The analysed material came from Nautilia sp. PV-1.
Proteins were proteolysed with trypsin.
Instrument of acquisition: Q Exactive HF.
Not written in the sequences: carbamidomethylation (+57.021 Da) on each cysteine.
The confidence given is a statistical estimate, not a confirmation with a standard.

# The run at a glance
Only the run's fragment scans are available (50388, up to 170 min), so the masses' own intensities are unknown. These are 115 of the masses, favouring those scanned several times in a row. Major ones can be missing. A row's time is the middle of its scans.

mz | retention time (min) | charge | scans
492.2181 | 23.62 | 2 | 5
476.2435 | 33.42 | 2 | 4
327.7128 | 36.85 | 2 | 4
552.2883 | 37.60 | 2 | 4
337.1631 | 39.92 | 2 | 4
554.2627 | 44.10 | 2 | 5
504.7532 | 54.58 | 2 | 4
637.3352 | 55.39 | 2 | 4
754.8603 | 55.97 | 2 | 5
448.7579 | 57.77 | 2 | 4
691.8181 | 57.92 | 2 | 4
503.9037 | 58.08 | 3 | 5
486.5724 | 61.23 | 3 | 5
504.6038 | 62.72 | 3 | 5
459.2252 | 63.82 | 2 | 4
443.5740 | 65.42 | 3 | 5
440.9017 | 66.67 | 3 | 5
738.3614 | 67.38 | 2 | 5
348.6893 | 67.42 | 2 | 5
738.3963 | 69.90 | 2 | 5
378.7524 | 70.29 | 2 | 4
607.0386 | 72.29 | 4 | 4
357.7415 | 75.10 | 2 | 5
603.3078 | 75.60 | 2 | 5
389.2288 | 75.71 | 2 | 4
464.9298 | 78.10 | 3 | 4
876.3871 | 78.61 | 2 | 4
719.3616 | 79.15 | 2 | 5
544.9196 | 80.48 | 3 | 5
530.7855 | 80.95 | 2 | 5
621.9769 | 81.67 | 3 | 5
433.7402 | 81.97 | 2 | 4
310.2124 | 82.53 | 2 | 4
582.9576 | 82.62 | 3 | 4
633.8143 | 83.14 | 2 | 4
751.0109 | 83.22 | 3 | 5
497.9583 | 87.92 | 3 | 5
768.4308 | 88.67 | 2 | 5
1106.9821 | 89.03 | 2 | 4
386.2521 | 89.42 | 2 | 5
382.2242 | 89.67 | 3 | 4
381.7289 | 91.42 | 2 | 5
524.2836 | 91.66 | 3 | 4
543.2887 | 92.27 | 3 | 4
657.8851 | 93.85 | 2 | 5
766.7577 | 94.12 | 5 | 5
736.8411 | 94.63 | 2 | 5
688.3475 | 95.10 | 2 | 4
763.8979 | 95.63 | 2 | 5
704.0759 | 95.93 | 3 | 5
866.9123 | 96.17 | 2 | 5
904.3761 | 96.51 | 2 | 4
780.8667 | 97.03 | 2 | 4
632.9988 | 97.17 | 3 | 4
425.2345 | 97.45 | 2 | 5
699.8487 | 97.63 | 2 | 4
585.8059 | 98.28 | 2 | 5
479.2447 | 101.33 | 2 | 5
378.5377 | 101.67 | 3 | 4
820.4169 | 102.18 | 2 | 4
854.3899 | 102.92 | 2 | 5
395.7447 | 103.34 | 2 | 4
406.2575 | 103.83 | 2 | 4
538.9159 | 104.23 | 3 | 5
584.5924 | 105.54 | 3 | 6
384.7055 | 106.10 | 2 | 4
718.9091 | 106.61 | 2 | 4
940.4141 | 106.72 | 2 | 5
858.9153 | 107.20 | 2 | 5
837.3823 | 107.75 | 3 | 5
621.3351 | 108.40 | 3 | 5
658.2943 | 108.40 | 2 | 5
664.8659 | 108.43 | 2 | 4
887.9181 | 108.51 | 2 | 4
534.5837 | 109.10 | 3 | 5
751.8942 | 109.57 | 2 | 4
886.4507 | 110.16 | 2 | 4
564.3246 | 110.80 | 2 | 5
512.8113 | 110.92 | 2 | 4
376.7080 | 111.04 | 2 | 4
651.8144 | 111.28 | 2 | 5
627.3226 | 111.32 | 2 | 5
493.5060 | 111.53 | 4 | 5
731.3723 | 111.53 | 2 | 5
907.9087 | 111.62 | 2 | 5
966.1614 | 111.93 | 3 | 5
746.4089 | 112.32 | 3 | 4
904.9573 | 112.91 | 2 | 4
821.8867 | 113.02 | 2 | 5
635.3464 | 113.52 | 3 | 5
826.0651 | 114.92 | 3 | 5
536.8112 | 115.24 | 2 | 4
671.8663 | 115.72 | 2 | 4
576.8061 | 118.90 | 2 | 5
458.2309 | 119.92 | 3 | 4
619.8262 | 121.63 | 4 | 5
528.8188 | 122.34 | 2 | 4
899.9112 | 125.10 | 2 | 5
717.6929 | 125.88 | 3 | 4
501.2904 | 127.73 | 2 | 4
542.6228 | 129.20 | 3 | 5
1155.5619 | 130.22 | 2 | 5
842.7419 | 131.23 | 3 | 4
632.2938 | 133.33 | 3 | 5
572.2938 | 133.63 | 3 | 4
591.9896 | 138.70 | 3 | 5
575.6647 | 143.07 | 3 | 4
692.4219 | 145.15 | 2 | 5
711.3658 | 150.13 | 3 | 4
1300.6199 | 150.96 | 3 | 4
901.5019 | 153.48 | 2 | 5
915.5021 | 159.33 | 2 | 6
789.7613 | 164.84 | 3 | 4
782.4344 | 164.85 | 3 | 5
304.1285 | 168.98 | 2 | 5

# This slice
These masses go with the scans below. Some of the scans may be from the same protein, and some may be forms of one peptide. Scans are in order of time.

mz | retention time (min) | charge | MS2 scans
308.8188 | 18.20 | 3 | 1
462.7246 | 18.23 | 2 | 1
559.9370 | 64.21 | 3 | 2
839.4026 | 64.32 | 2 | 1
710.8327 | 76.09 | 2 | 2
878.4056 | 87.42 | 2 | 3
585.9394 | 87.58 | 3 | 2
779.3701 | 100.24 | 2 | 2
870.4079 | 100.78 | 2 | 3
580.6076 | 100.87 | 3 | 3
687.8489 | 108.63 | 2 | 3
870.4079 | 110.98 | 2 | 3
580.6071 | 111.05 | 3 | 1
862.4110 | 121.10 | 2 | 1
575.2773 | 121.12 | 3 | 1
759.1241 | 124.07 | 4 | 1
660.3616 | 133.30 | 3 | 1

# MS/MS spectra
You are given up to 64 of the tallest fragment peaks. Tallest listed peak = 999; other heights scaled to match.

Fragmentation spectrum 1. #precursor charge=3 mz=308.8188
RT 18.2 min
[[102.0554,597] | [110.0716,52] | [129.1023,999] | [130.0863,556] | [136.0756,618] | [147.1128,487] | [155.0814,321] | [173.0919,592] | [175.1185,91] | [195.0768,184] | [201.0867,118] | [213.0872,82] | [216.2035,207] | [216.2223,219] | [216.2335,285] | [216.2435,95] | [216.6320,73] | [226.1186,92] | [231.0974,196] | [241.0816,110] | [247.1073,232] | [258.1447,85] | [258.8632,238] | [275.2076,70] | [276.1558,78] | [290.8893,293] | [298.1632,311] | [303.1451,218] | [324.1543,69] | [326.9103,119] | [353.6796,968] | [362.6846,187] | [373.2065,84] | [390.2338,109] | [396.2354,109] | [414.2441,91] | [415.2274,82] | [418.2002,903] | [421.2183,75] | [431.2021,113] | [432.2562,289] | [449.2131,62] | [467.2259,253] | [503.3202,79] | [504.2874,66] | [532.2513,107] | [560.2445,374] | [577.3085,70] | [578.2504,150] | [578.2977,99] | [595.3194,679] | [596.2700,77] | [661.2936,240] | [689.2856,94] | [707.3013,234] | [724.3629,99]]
Fragment ions: 147.11 y1, 276.16 y2, 432.26 y3, 216.63 y3^2, 595.32 y4, 298.16 y4^2, 724.36 y5, 362.68 y5^2, 201.09 b2, 129.10 y1-H2O, 130.09 y1-NH3, 258.14 y2-H2O, 414.24 y3-H2O, 415.23 y3-NH3, 577.31 y4-H2O, 578.30 y4-NH3, 353.68 y5-H2O^2, 418.20 y6-H2O^2, 173.09 a2, 303.15 prec-NH3^3, 431.20 int(EYR-H2O), 449.21 int(EYR), 102.06 E immonium, 136.08 Y immonium
Possible identities:
#1 AEEYREK, probability 99%
Protein: Elongation factor G (fusA, B9L7K0, Nautilia profundicola)

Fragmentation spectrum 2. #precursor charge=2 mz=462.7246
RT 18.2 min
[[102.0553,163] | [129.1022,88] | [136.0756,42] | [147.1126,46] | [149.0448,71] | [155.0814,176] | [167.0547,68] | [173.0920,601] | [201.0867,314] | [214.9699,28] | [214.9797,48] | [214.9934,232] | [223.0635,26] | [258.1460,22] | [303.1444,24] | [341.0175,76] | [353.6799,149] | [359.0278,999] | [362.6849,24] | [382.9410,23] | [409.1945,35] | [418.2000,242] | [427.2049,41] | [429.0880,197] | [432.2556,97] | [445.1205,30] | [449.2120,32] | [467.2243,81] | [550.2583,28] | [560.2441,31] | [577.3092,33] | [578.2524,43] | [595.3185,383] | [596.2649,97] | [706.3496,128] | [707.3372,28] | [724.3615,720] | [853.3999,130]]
Same neutral mass as scan 1, in a different charge state and at about the same time. Recurring here: that scan's b2, y1, y3, y4, y5 and y5^2.
Fragment ions: 147.11 y1, 432.26 y3, 595.32 y4, 724.36 y5, 362.68 y5^2, 853.40 y6, 427.20 y6^2, 201.09 b2, 129.10 y1-H2O, 258.15 y2-H2O, 577.31 y4-H2O, 706.35 y5-H2O, 707.34 y5-NH3, 353.68 y5-H2O^2, 418.20 y6-H2O^2, 173.09 a2, 449.21 int(EYR), 578.25 int(EEYR), 102.06 E immonium, 136.08 Y immonium
Possible identities:
#1 AEEYREK, probability 98%
Protein: Elongation factor G (fusA, B9L7K0, Nautilia profundicola)

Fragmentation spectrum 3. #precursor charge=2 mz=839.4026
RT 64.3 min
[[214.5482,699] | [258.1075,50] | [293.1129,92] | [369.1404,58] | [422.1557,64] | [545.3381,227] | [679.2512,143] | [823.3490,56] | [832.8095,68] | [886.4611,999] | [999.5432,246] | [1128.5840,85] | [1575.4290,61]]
Fragment ions: 545.34 y4, 886.46 y7, 999.54 y8, 1128.58 y9, 293.11 b2, 422.16 b3, 679.25 b5, 258.11 int(EQ)
Possible identities:
#1 YEEQEIPEDLREK, probability 99%
Protein: Elongation factor G (fusA, B9L7K0, Nautilia profundicola)

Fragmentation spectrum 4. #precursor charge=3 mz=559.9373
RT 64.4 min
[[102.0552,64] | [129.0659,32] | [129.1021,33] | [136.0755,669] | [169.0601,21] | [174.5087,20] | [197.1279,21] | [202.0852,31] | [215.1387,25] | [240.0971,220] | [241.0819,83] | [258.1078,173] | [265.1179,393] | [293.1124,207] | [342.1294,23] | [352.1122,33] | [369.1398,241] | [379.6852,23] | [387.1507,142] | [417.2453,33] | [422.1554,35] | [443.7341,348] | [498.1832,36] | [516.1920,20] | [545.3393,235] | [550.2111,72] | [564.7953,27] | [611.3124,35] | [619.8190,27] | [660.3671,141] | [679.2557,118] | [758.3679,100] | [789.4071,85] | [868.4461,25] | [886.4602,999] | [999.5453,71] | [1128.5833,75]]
Same neutral mass as scan 3, at another charge and at about the same time. The peaks in common include that scan's b2, b3, b5, y4, y7, y8 and y9.
Fragment ions: 545.34 y4, 660.37 y5, 789.41 y6, 886.46 y7, 443.73 y7^2, 999.55 y8, 1128.58 y9, 564.80 y9^2, 293.11 b2, 422.16 b3, 550.21 b4, 679.26 b5, 129.10 y1-H2O, 868.45 y7-H2O, 619.82 y10-H2O^2, 265.12 a2, 240.10 int(EQ-H2O), 258.11 int(EQ), 342.13 int(PED), 369.14 int(EEQ-H2O), 387.15 int(EEQ), 516.19 int(EEQE), 611.31 int(PEDLR), 102.06 E immonium, 136.08 Y immonium
Possible identities:
#1 YEEQEIPEDLREK, probability 99%
Protein: Elongation factor G (fusA, B9L7K0, Nautilia profundicola)

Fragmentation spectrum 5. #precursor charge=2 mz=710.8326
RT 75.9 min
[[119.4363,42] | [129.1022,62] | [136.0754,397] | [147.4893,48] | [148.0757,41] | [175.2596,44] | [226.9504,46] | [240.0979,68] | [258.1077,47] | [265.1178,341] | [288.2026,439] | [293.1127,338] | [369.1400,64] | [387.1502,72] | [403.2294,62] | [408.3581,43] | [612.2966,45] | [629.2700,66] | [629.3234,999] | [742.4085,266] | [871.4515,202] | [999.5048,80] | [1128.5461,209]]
Compared with scan 4, the neutral mass is about 257.14 Da lighter. The peaks in common include that scan's b2. Moved by the same mass: scan 4's y4 to 288.20 (y2 here), y5 to 403.23 (y3 here), y7 to 629.32 (y5 here), y8 to 742.41 (y6 here), y9 to 871.45 (y7 here).
Fragment ions: 288.20 y2, 403.23 y3, 629.32 y5, 742.41 y6, 871.45 y7, 999.50 y8, 1128.55 y9, 293.11 b2, 612.30 y5-NH3, 265.12 a2, 240.10 int(EQ-H2O), 258.11 int(EQ), 369.14 int(EEQ-H2O), 387.15 int(EEQ), 136.08 Y immonium
Possible identities:
#1 YEEQEIPEDLR, probability 99%
Protein: Elongation factor G (fusA, B9L7K0, Nautilia profundicola)

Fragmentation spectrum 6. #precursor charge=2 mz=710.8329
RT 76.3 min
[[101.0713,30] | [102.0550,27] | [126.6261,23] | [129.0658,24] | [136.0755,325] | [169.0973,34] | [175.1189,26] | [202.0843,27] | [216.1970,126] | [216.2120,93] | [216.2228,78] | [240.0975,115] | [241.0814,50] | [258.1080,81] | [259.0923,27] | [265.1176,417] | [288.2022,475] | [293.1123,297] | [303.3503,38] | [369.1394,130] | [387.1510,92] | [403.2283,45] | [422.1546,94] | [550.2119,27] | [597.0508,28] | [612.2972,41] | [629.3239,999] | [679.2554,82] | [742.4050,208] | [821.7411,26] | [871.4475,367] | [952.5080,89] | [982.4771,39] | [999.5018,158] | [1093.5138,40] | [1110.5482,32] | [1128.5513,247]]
Same precursor as scan 5 and at about the same time. Shared peaks include scan 5's b2, y2, y3, y5, y6, y7, y8 and y9.
Fragment ions: 175.12 y1, 288.20 y2, 403.23 y3, 629.32 y5, 742.41 y6, 871.45 y7, 999.50 y8, 1128.55 y9, 293.11 b2, 422.15 b3, 550.21 b4, 679.26 b5, 612.30 y5-NH3, 982.48 y8-NH3, 1110.55 y9-H2O, 265.12 a2, 240.10 int(EQ-H2O), 241.08 int(EE-H2O), 258.11 int(EQ), 259.09 int(EE), 369.14 int(EEQ-H2O), 387.15 int(EEQ), 101.07 Q immonium, 102.06 E immonium, 136.08 Y immonium
Possible identities:
#1 YEEQEIPEDLR, probability 99%
Protein: Elongation factor G (fusA, B9L7K0, Nautilia profundicola)

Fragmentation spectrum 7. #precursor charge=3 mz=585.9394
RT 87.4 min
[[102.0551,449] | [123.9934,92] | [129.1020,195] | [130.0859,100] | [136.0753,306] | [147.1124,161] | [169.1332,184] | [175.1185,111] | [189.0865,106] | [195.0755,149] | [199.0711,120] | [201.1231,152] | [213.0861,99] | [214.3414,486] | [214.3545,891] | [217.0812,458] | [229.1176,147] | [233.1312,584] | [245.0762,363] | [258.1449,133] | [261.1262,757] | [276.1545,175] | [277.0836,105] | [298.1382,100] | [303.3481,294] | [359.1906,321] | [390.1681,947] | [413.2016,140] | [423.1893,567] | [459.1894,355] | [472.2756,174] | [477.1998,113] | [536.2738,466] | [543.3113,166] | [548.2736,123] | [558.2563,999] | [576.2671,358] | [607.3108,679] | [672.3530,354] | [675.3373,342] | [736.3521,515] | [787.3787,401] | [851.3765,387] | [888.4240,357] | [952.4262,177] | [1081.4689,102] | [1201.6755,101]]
Fragment ions: 147.11 y1, 276.15 y2, 423.19 y3, 536.27 y4, 607.31 y5, 736.35 y6, 851.38 y7, 952.43 y8, 1081.47 y9, 261.13 b2, 390.17 b3, 477.20 b4, 576.27 b5, 675.34 b6, 129.10 y1-H2O, 130.09 y1-NH3, 258.14 y2-H2O, 359.19 y3-CH4SO, 472.28 y4-CH4SO, 543.31 y5-CH4SO, 672.35 y6-CH4SO, 787.38 y7-CH4SO, 888.42 y8-CH4SO, 413.20 b4-CH4SO, 459.19 b4-H2O, 558.26 b5-H2O, 233.13 a2, 548.27 a5, 189.09 int(ES-CO), 199.07 int(ES-H2O), 201.12 int(VE-CO), 217.08 int(ES), 229.12 int(VE), 245.08 int(DE), 277.08 int(M[+15.9949]E), 102.06 E immonium
Possible identities:
#1 M[+15.9949]IESVVETDEALM[+15.9949]EK, probability 99%
Protein: Elongation factor G (fusA, B9L7K0, Nautilia profundicola)

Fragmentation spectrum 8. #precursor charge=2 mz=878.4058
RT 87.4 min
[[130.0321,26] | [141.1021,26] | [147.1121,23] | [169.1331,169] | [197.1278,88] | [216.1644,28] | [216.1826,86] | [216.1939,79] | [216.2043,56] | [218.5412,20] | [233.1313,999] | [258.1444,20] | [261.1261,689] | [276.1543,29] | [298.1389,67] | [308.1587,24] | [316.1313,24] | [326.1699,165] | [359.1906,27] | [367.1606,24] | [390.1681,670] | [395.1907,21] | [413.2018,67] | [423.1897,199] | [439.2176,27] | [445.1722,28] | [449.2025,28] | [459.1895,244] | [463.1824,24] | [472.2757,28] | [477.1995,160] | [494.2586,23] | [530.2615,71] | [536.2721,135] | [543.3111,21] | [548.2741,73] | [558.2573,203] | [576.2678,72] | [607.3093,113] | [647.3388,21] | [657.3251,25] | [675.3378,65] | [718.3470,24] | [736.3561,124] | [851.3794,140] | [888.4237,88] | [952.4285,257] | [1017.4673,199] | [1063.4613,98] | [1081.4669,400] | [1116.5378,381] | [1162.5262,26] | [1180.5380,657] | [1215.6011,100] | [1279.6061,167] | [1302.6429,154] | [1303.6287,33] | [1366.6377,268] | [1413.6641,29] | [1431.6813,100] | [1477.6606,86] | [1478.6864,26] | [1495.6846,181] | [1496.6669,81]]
Same neutral mass as scan 7, in a different charge state and at about the same time. The peaks in common include scan 7's y2, y3, y4, y5, y6, y7, y8 and y9.
Fragment ions: 147.11 y1, 276.15 y2, 423.19 y3, 536.27 y4, 607.31 y5, 736.36 y6, 851.38 y7, 952.43 y8, 1081.47 y9, 1180.54 y10, 1279.61 y11, 1366.64 y12, 1495.68 y13, 261.13 b2, 390.17 b3, 477.20 b4, 576.27 b5, 675.34 b6, 258.14 y2-H2O, 359.19 y3-CH4SO, 472.28 y4-CH4SO, 543.31 y5-CH4SO, 718.35 y6-H2O, 888.42 y8-CH4SO, 1017.47 y9-CH4SO, 1063.46 y9-H2O, 1116.54 y10-CH4SO, 1162.53 y10-H2O, 1215.60 y11-CH4SO, 1302.64 y12-CH4SO, 1431.68 y13-CH4SO, 1477.66 y13-H2O, 197.13 b2-CH4SO, 326.17 b3-CH4SO, 413.20 b4-CH4SO, 459.19 b4-H2O, 558.26 b5-H2O, 657.33 b6-H2O, 233.13 a2, 449.20 a4, 548.27 a5, 647.34 a6
Possible identities:
#1 M[+15.9949]IESVVETDEALM[+15.9949]EK, probability 99%
Protein: Elongation factor G (fusA, B9L7K0, Nautilia profundicola)

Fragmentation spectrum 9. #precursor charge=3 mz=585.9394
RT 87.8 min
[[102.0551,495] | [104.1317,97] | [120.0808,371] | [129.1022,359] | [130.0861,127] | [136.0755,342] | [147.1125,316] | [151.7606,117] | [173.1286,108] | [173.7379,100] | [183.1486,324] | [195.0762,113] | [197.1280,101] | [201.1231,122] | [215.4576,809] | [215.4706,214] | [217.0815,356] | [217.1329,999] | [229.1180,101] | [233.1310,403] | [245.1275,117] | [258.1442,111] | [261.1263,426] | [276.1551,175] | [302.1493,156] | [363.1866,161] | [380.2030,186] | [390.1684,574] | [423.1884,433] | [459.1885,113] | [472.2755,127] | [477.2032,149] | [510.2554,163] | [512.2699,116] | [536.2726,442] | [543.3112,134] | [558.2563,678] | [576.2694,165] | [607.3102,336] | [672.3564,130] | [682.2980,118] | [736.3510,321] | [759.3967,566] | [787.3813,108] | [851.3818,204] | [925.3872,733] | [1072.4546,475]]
Same precursor as scan 7 and at about the same time. Shared peaks include scan 7's b5, y1, y2, y3, y4, y5, y6 and y7.
Fragment ions: 147.11 y1, 276.16 y2, 423.19 y3, 536.27 y4, 607.31 y5, 736.35 y6, 851.38 y7, 261.13 b2, 390.17 b3, 477.20 b4, 576.27 b5, 129.10 y1-H2O, 130.09 y1-NH3, 258.14 y2-H2O, 472.28 y4-CH4SO, 543.31 y5-CH4SO, 672.36 y6-CH4SO, 787.38 y7-CH4SO, 197.13 b2-CH4SO, 459.19 b4-H2O, 512.27 b5-CH4SO, 558.26 b5-H2O, 233.13 a2, 102.06 E immonium
Possible identities:
#1 M[+15.9949]IESVVETDEALM[+15.9949]EK, probability 99%
Protein: Elongation factor G (fusA, B9L7K0, Nautilia profundicola)

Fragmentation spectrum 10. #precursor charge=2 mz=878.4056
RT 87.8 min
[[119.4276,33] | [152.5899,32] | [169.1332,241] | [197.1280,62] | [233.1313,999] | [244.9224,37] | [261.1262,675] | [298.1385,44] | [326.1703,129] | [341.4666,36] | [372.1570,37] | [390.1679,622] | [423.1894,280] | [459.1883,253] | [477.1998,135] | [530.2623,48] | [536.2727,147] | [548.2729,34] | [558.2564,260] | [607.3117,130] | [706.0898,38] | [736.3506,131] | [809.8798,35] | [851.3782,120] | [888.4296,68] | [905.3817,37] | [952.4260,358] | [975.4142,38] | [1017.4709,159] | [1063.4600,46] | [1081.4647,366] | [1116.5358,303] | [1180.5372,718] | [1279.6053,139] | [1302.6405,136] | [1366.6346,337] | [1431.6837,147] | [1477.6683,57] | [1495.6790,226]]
Same neutral mass as scan 7, in a different charge state and at about the same time. Recurring here: scan 7's b4, y3, y4, y5, y6, y7, y8 and y9.
Fragment ions: 423.19 y3, 536.27 y4, 607.31 y5, 736.35 y6, 851.38 y7, 952.43 y8, 1081.46 y9, 1180.54 y10, 1279.61 y11, 1366.63 y12, 1495.68 y13, 261.13 b2, 390.17 b3, 477.20 b4, 888.43 y8-CH4SO, 1017.47 y9-CH4SO, 1063.46 y9-H2O, 1116.54 y10-CH4SO, 1302.64 y12-CH4SO, 1431.68 y13-CH4SO, 1477.67 y13-H2O, 197.13 b2-CH4SO, 326.17 b3-CH4SO, 372.16 b3-H2O, 459.19 b4-H2O, 558.26 b5-H2O, 233.13 a2
Possible identities:
#1 M[+15.9949]IESVVETDEALM[+15.9949]EK, probability 99%
Protein: Elongation factor G (fusA, B9L7K0, Nautilia profundicola)

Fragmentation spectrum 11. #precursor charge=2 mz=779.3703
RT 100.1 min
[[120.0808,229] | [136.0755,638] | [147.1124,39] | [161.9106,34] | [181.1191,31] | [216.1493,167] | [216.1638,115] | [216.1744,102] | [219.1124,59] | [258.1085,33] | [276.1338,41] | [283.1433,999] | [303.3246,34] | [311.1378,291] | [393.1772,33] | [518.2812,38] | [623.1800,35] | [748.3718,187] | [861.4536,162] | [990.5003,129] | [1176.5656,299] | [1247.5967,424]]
Fragment ions: 147.11 y1, 518.28 y4, 748.37 y6, 861.45 y7, 990.50 y8, 1176.57 y10, 1247.60 y11, 311.14 b2, 283.14 a2, 219.11 int(FA), 258.11 int(AGE), 276.13 int(FAG), 120.08 F immonium, 136.08 Y immonium
Possible identities:
#1 YFAGEELTEEEIK, probability 99%
Protein: Elongation factor G (fusA, B9L7K0, Nautilia profundicola)

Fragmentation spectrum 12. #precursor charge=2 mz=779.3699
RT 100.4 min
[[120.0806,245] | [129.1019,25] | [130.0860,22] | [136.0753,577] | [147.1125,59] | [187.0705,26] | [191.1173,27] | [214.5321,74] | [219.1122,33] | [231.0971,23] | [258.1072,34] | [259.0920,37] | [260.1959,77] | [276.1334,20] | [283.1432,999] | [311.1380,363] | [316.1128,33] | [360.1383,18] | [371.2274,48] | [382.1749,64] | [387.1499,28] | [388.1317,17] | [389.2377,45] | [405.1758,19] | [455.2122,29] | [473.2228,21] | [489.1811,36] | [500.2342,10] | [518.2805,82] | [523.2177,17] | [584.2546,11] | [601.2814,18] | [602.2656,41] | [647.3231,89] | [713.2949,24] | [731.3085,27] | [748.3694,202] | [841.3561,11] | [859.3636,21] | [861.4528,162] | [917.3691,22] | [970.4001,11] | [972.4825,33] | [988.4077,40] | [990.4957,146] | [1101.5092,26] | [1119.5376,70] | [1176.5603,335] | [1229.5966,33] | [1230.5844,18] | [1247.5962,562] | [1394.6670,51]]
The same precursor as scan 11 and at about the same time. The peaks in common include scan 11's b2, y1, y4, y6, y7, y8, y10 and y11.
Fragment ions: 147.11 y1, 260.20 y2, 389.24 y3, 518.28 y4, 647.32 y5, 748.37 y6, 861.45 y7, 990.50 y8, 1119.54 y9, 1176.56 y10, 1247.60 y11, 1394.67 y12, 311.14 b2, 382.17 b3, 129.10 y1-H2O, 130.09 y1-NH3, 371.23 y3-H2O, 972.48 y8-H2O, 1229.60 y11-H2O, 283.14 a2, 187.07 int(GE), 191.12 int(FA-CO), 219.11 int(FA), 231.10 int(TE), 258.11 int(AGE), 259.09 int(EE), 276.13 int(FAG), 316.11 int(GEE), 360.14 int(TEE), 387.15 int(AGEE), 388.13 int(EEE), 405.18 int(FAGE), 473.22 int(EELT), 489.18 int(TEEE), 120.08 F immonium, 136.08 Y immonium
Possible identities:
#1 YFAGEELTEEEIK, probability 99%
Protein: Elongation factor G (fusA, B9L7K0, Nautilia profundicola)

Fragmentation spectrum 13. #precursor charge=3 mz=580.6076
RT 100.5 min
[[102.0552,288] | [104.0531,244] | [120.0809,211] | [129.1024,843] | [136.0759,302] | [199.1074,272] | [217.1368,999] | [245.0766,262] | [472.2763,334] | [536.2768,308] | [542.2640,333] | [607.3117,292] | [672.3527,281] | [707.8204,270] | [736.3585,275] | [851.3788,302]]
Against scan 7, the neutral mass is about 16.00 Da lighter. The peaks in common include scan 7's y4, y5, y6 and y7.
Fragment ions: 536.28 y4, 607.31 y5, 736.36 y6, 851.38 y7, 129.10 y1-H2O, 472.28 y4-CH4SO, 672.35 y6-CH4SO, 542.26 b5-H2O, 217.14 a2, 245.08 int(DE), 102.06 E immonium, 104.05 M immonium
Possible identities:
#1 MIESVVETDEALM[+15.9949]EK, probability 90%
Protein: Elongation factor G (fusA, B9L7K0, Nautilia profundicola)

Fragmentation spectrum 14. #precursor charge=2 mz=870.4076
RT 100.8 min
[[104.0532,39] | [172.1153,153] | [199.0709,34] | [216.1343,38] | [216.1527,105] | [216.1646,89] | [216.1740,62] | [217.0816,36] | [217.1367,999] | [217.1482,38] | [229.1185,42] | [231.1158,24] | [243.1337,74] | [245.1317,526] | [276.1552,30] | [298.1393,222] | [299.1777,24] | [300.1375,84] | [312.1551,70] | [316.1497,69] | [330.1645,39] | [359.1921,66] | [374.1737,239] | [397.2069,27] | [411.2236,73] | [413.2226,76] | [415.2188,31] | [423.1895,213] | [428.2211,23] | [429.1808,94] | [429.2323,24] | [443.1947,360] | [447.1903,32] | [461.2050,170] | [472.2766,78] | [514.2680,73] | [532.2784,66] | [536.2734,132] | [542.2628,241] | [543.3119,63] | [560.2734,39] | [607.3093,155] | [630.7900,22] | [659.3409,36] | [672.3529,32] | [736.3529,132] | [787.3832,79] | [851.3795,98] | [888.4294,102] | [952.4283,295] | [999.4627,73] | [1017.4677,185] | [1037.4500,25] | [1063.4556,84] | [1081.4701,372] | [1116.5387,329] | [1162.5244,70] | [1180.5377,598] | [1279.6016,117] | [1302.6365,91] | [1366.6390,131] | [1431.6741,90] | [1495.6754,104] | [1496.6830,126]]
Same neutral mass as scan 13, at another charge and at about the same time. Recurring here: scan 13's y4, y5, y6 and y7.
Fragment ions: 276.16 y2, 423.19 y3, 536.27 y4, 607.31 y5, 736.35 y6, 851.38 y7, 952.43 y8, 1081.47 y9, 1180.54 y10, 1279.60 y11, 1366.64 y12, 1495.68 y13, 245.13 b2, 374.17 b3, 461.21 b4, 560.27 b5, 659.34 b6, 359.19 y3-CH4SO, 472.28 y4-CH4SO, 543.31 y5-CH4SO, 672.35 y6-CH4SO, 787.38 y7-CH4SO, 888.43 y8-CH4SO, 1017.47 y9-CH4SO, 1063.46 y9-H2O, 1116.54 y10-CH4SO, 1162.52 y10-H2O, 1302.64 y12-CH4SO, 1431.67 y13-CH4SO, 443.19 b4-H2O, 542.26 b5-H2O, 217.14 a2, 532.28 a5, 199.07 int(ES-H2O), 217.08 int(ES), 229.12 int(VE), 243.13 int(IE), 298.14 int(ESV-H2O), 312.16 int(IES-H2O), 316.15 int(ESV), 330.16 int(IES), 415.22 int(ESVV), 429.23 int(IESV), 104.05 M immonium, 1496.68 y13 13C
Possible identities:
#1 MIESVVETDEALM[+15.9949]EK, probability 99%
Protein: Elongation factor G (fusA, B9L7K0, Nautilia profundicola)

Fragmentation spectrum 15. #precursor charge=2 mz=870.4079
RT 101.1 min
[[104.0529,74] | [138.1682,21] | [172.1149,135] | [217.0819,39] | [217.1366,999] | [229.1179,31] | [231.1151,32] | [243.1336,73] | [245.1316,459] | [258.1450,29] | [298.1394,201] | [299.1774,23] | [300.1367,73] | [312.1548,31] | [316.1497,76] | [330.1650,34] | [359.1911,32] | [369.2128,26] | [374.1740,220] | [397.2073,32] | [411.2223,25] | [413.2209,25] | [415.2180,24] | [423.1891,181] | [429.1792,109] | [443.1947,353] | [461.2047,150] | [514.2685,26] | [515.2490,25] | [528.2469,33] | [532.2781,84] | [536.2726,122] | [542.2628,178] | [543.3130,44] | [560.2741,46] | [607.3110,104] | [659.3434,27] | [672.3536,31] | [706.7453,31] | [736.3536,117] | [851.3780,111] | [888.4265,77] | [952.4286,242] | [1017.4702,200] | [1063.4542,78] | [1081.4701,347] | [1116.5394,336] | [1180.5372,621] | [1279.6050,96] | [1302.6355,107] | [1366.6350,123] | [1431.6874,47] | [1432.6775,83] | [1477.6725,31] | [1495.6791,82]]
Same neutral mass as scan 13, in a different charge state. The peaks in common include that scan's y4, y5, y6 and y7.
Fragment ions: 423.19 y3, 536.27 y4, 607.31 y5, 736.35 y6, 851.38 y7, 952.43 y8, 1081.47 y9, 1180.54 y10, 1279.61 y11, 1366.64 y12, 1495.68 y13, 245.13 b2, 374.17 b3, 461.20 b4, 560.27 b5, 659.34 b6, 258.15 y2-H2O, 359.19 y3-CH4SO, 543.31 y5-CH4SO, 672.35 y6-CH4SO, 888.43 y8-CH4SO, 1017.47 y9-CH4SO, 1063.45 y9-H2O, 1116.54 y10-CH4SO, 1302.64 y12-CH4SO, 1431.69 y13-CH4SO, 1477.67 y13-H2O, 443.19 b4-H2O, 542.26 b5-H2O, 217.14 a2, 532.28 a5, 217.08 int(ES), 229.12 int(VE), 243.13 int(IE), 298.14 int(ESV-H2O), 312.15 int(IES-H2O), 316.15 int(ESV), 330.17 int(IES), 415.22 int(ESVV), 104.05 M immonium
Possible identities:
#1 MIESVVETDEALM[+15.9949]EK, probability 99%
Protein: Elongation factor G (fusA, B9L7K0, Nautilia profundicola)

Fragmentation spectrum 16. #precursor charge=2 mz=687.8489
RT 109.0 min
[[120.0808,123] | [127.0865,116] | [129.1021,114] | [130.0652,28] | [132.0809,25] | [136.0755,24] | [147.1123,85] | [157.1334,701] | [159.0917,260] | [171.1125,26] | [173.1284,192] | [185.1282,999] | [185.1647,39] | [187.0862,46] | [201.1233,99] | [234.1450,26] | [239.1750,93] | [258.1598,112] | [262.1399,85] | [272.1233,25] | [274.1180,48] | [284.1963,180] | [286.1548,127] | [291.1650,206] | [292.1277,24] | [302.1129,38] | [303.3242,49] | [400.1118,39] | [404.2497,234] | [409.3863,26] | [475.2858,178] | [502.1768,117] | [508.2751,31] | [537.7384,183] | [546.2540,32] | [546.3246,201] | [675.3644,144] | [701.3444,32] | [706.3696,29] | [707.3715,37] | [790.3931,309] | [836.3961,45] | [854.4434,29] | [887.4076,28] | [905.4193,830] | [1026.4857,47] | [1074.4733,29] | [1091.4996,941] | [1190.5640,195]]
Fragment ions: 147.11 y1, 234.15 y2, 291.17 y3, 404.25 y4, 475.29 y5, 546.32 y6, 675.36 y7, 790.39 y8, 905.42 y9, 1091.50 y10, 546.25 y10^2, 1190.56 y11, 185.13 b2, 284.20 b3, 129.10 y1-H2O, 887.41 y9-H2O, 1074.47 y10-NH3, 537.74 y10-NH3^2, 157.13 a2, 171.11 int(LG), 258.16 int(VW-CO), 272.12 int(EAA), 274.12 int(WD-CO), 286.15 int(VW), 302.11 int(WD), 159.09 W immonium
Possible identities:
#1 ALVWDDEAALGSK, probability 99%
Protein: Elongation factor G (fusA, B9L7K0, Nautilia profundicola)

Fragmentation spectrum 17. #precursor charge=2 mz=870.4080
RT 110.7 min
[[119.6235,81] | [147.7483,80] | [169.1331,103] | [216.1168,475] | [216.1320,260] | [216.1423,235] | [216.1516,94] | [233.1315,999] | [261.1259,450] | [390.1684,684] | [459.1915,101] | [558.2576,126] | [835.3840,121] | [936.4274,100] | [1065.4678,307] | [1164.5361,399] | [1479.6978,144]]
Relative to scan 7, the neutral mass is about 15.99 Da lighter. The peaks in common include that scan's b2 and b3. Moved by the same mass: scan 7's y7 to 835.38, y8 to 936.43, y9 to 1065.47.
Fragment ions: 835.38 y7, 936.43 y8, 1065.47 y9, 1164.54 y10, 1479.70 y13, 261.13 b2, 390.17 b3, 459.19 b4-H2O, 558.26 b5-H2O, 233.13 a2
Possible identities:
#1 M[+15.9949]IESVVETDEALMEK, probability 90%
Protein: Elongation factor G (fusA, B9L7K0, Nautilia profundicola)

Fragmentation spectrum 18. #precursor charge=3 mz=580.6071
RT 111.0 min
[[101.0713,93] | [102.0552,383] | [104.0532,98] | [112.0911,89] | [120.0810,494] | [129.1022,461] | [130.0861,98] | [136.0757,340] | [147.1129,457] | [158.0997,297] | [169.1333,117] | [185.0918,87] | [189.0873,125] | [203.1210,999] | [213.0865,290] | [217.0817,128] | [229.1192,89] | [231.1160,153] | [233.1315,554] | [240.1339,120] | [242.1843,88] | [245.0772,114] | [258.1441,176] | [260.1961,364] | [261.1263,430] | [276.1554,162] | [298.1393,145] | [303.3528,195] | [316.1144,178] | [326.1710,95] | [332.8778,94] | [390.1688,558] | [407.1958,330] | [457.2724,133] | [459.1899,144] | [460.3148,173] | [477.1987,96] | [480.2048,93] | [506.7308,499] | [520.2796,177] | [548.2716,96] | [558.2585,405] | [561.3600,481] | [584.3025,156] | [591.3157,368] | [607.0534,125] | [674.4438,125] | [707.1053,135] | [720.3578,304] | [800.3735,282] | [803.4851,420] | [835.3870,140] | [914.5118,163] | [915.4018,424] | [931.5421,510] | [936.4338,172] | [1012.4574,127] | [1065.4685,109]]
The same neutral mass as scan 17, at another charge and at about the same time. Shared peaks include that scan's b2, b3, y7, y8 and y9.
Fragment ions: 147.11 y1, 276.16 y2, 407.20 y3, 520.28 y4, 591.32 y5, 720.36 y6, 835.39 y7, 936.43 y8, 1065.47 y9, 261.13 b2, 390.17 b3, 477.20 b4, 129.10 y1-H2O, 130.09 y1-NH3, 258.14 y2-H2O, 326.17 b3-CH4SO, 459.19 b4-H2O, 558.26 b5-H2O, 233.13 a2, 316.11 int(DEA), 102.06 E immonium, 104.05 M immonium
Possible identities:
#1 M[+15.9949]IESVVETDEALMEK, probability 99%
Protein: Elongation factor G (fusA, B9L7K0, Nautilia profundicola)
Probably mixed in: MVQEITSIIK, charge 2, m/z 581.33; its peaks: 231.12 b2, 260.20 y2, 460.31 y4, 561.36 y5, 674.44 y6, 803.49 y7, 931.54 y8

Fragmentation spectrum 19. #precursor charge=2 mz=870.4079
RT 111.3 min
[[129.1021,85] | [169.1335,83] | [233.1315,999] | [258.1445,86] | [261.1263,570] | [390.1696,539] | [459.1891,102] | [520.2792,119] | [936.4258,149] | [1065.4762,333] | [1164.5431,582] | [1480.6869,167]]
Same precursor as scan 17. Recurring here: that scan's b2, b3, y8, y9 and y10.
Fragment ions: 520.28 y4, 936.43 y8, 1065.48 y9, 1164.54 y10, 261.13 b2, 390.17 b3, 129.10 y1-H2O, 258.14 y2-H2O, 459.19 b4-H2O, 233.13 a2
Possible identities:
#1 M[+15.9949]IESVVETDEALMEK, probability 90%
Protein: Elongation factor G (fusA, B9L7K0, Nautilia profundicola)

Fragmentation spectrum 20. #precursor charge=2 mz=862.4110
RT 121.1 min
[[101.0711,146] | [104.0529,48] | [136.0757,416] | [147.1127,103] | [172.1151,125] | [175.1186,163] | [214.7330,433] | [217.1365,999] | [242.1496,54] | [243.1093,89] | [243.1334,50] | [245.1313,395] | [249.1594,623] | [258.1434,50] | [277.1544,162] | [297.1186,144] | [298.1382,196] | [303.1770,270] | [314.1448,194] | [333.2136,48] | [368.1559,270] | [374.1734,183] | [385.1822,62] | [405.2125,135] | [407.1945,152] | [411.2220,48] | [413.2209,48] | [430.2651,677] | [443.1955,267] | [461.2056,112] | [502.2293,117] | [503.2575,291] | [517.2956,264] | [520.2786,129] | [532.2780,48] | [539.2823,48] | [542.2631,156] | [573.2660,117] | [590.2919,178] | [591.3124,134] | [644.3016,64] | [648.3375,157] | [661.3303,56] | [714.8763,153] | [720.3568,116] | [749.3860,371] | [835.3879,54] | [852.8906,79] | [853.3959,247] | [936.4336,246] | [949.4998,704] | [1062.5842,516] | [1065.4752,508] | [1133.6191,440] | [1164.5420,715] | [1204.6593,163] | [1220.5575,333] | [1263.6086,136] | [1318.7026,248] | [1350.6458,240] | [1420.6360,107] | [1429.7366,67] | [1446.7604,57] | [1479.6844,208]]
Against scan 18, the neutral mass is about 15.99 Da lighter. The peaks in common include scan 18's y1, y3, y4, y5, y6, y7, y8 and y9. Moved by the same mass: scan 18's b2 to 245.13, b3 to 374.17, b4 to 461.21.
Fragment ions: 147.11 y1, 407.19 y3, 520.28 y4, 591.31 y5, 720.36 y6, 835.39 y7, 936.43 y8, 1065.48 y9, 1164.54 y10, 1263.61 y11, 1350.65 y12, 1479.68 y13, 245.13 b2, 374.17 b3, 461.21 b4, 258.14 y2-H2O, 503.26 y4-NH3, 443.20 b4-H2O, 542.26 b5-H2O, 217.14 a2, 853.40 prec-H2O^2, 104.05 M immonium
Possible identities:
#1 MIESVVETDEALMEK, probability 99%
Protein: Elongation factor G (fusA, B9L7K0, Nautilia profundicola)

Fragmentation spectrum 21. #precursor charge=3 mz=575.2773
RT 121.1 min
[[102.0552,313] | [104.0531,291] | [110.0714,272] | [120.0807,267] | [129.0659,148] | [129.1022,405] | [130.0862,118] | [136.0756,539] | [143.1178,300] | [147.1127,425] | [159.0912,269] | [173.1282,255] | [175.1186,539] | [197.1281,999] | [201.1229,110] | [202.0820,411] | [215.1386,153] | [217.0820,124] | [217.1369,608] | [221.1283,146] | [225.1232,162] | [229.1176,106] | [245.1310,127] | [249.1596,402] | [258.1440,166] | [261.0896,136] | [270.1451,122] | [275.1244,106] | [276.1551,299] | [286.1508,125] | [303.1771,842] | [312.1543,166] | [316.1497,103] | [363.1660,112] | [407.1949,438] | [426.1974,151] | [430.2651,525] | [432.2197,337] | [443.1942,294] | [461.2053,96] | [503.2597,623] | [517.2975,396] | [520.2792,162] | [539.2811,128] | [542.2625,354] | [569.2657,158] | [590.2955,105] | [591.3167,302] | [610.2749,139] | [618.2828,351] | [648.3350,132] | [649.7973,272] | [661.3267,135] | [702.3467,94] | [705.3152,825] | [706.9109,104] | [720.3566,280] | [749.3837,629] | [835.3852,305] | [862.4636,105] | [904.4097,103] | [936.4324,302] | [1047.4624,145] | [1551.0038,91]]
The same neutral mass as scan 20, in a different charge state and at about the same time. Shared peaks include that scan's b4, y1, y3, y4, y5, y6, y7 and y8.
Fragment ions: 147.11 y1, 276.16 y2, 407.19 y3, 520.28 y4, 591.32 y5, 720.36 y6, 835.39 y7, 936.43 y8, 245.13 b2, 461.21 b4, 129.10 y1-H2O, 130.09 y1-NH3, 258.14 y2-H2O, 702.35 y6-H2O, 1047.46 y9-H2O, 443.19 b4-H2O, 542.26 b5-H2O, 217.14 a2, 569.27 prec-H2O^3, 316.15 int(ESV), 102.06 E immonium, 104.05 M immonium
Possible identities:
#1 MIESVVETDEALMEK, probability 99%
Protein: Elongation factor G (fusA, B9L7K0, Nautilia profundicola)

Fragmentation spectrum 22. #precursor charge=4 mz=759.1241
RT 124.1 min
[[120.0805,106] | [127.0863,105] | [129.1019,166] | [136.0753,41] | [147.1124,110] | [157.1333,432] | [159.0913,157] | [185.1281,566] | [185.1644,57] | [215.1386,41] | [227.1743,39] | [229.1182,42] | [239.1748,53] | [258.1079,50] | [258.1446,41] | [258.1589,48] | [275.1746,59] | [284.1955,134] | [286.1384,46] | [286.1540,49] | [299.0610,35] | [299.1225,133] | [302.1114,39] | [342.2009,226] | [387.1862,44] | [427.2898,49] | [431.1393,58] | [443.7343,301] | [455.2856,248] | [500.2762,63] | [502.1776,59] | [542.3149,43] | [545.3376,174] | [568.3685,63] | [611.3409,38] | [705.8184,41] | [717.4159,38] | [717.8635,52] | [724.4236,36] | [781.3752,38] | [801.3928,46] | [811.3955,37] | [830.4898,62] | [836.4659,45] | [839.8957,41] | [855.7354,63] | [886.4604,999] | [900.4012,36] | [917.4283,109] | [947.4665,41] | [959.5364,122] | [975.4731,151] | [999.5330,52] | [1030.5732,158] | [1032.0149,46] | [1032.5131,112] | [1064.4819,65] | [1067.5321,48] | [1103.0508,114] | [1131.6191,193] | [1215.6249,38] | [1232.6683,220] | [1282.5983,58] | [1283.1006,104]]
Compared with scan 4, the neutral mass is about 1355.68 Da heavier. The peaks in common include that scan's y4, y7 and y7^2.
Fragment ions: 147.11 y1, 545.34 y4, 886.46 y7, 443.73 y7^2, 500.28 y8^2, 975.47 y16^2, 1032.01 y17^2, 1067.53 y18^2, 1103.05 y19^2, 1282.60 y22^2, 917.43 y23^3, 185.13 b2, 284.20 b3, 900.40 b8, 129.10 y1-H2O, 258.14 y2-H2O, 157.13 a2, 229.12 int(DL), 258.11 int(EQ), 258.16 int(VW-CO), 286.15 int(VW), 302.11 int(WD), 431.14 int(DDEA), 136.08 Y immonium, 159.09 W immonium, 1283.10 y22^2 13C
Possible identities:
#1 ALVWDDEAALGSKYEEQEIPEDLREK, probability 90%
Protein: Elongation factor G (fusA, B9L7K0, Nautilia profundicola)
Probably mixed in: DGITTAEIQDTLIK, charge 2, m/z 759.41; its peaks: 286.14 b3, 387.19 b4, 717.42 y6, 801.39 b8, 830.49 y7, 959.54 y8, 1030.57 y9, 1131.62 y10, 1232.67 y11

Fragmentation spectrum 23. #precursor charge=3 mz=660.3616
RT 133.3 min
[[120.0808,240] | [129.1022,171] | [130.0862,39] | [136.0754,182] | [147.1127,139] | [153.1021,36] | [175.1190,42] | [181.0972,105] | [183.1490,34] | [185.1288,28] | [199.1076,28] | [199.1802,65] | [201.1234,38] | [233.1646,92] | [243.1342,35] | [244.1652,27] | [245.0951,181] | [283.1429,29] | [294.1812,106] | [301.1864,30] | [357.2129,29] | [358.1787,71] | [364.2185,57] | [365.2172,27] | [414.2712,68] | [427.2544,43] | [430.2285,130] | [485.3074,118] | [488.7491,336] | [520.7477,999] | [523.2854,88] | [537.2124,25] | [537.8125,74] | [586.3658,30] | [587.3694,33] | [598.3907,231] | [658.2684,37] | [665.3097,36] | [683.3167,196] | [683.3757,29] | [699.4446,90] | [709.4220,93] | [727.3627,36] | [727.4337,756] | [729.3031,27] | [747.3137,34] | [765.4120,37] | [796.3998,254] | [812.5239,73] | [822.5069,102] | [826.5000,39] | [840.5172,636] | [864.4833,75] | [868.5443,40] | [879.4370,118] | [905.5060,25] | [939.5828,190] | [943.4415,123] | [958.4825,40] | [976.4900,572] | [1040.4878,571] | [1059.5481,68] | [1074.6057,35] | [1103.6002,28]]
Fragment ions: 147.11 y1, 294.18 y2, 365.22 y3, 523.29 y5, 683.32 y6, 796.40 y7, 943.44 y8, 1040.49 y9, 520.75 y9^2, 301.19 b3, 414.27 b4, 485.31 b5, 598.39 b6, 727.43 b7, 364.22 b7^2, 840.52 b8, 939.58 b9, 129.10 y1-H2O, 130.09 y1-NH3, 665.31 y6-H2O, 879.44 y8-CH4SO, 976.49 y9-CH4SO, 488.75 y9-CH4SO^2, 709.42 b7-H2O, 822.51 b8-H2O, 812.52 a8, 185.13 int(IA), 243.13 int(IE), 245.10 int(PM[+15.9949]), 357.21 int(ATIA), 358.18 int(PM[+15.9949]L), 427.25 int(IAIE), 120.08 F immonium
Possible identities:
#1 KATIAIEIVPM[+15.9949]LCGTAFK, probability 99%
Protein: Elongation factor G (fusA, B9L7K0, Nautilia profundicola)

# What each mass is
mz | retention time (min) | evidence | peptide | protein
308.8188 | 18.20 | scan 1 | AEEYREK | fusA
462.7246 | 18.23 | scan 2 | AEEYREK | fusA
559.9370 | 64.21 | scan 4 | YEEQEIPEDLREK | fusA
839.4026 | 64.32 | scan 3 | YEEQEIPEDLREK | fusA
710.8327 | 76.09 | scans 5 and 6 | YEEQEIPEDLR | fusA
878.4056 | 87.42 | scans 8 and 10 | M[+15.9949]IESVVETDEALM[+15.9949]EK | fusA
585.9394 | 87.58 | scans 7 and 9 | M[+15.9949]IESVVETDEALM[+15.9949]EK | fusA
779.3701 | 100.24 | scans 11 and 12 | YFAGEELTEEEIK | fusA
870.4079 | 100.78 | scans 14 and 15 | MIESVVETDEALM[+15.9949]EK | fusA
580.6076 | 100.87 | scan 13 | MIESVVETDEALM[+15.9949]EK | fusA
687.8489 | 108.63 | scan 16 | ALVWDDEAALGSK | fusA
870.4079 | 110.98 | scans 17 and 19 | M[+15.9949]IESVVETDEALMEK | fusA
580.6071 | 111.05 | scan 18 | M[+15.9949]IESVVETDEALMEK | fusA
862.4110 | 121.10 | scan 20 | MIESVVETDEALMEK | fusA
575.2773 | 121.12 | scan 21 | MIESVVETDEALMEK | fusA
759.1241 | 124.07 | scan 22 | ALVWDDEAALGSKYEEQEIPEDLREK | fusA
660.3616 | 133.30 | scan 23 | KATIAIEIVPM[+15.9949]LCGTAFK | fusA

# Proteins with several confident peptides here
- Scans 1, 2, 3, 4, 5, 6, 7, 8, 9, 10, 11, 12, 13, 14, 15, 16, 17, 18, 19, 20, 21, 22 and 23: 8 peptides of Elongation factor G (fusA, B9L7K0, Nautilia profundicola). These scans cover residues 183-243 and 248-265 of its 693 residues.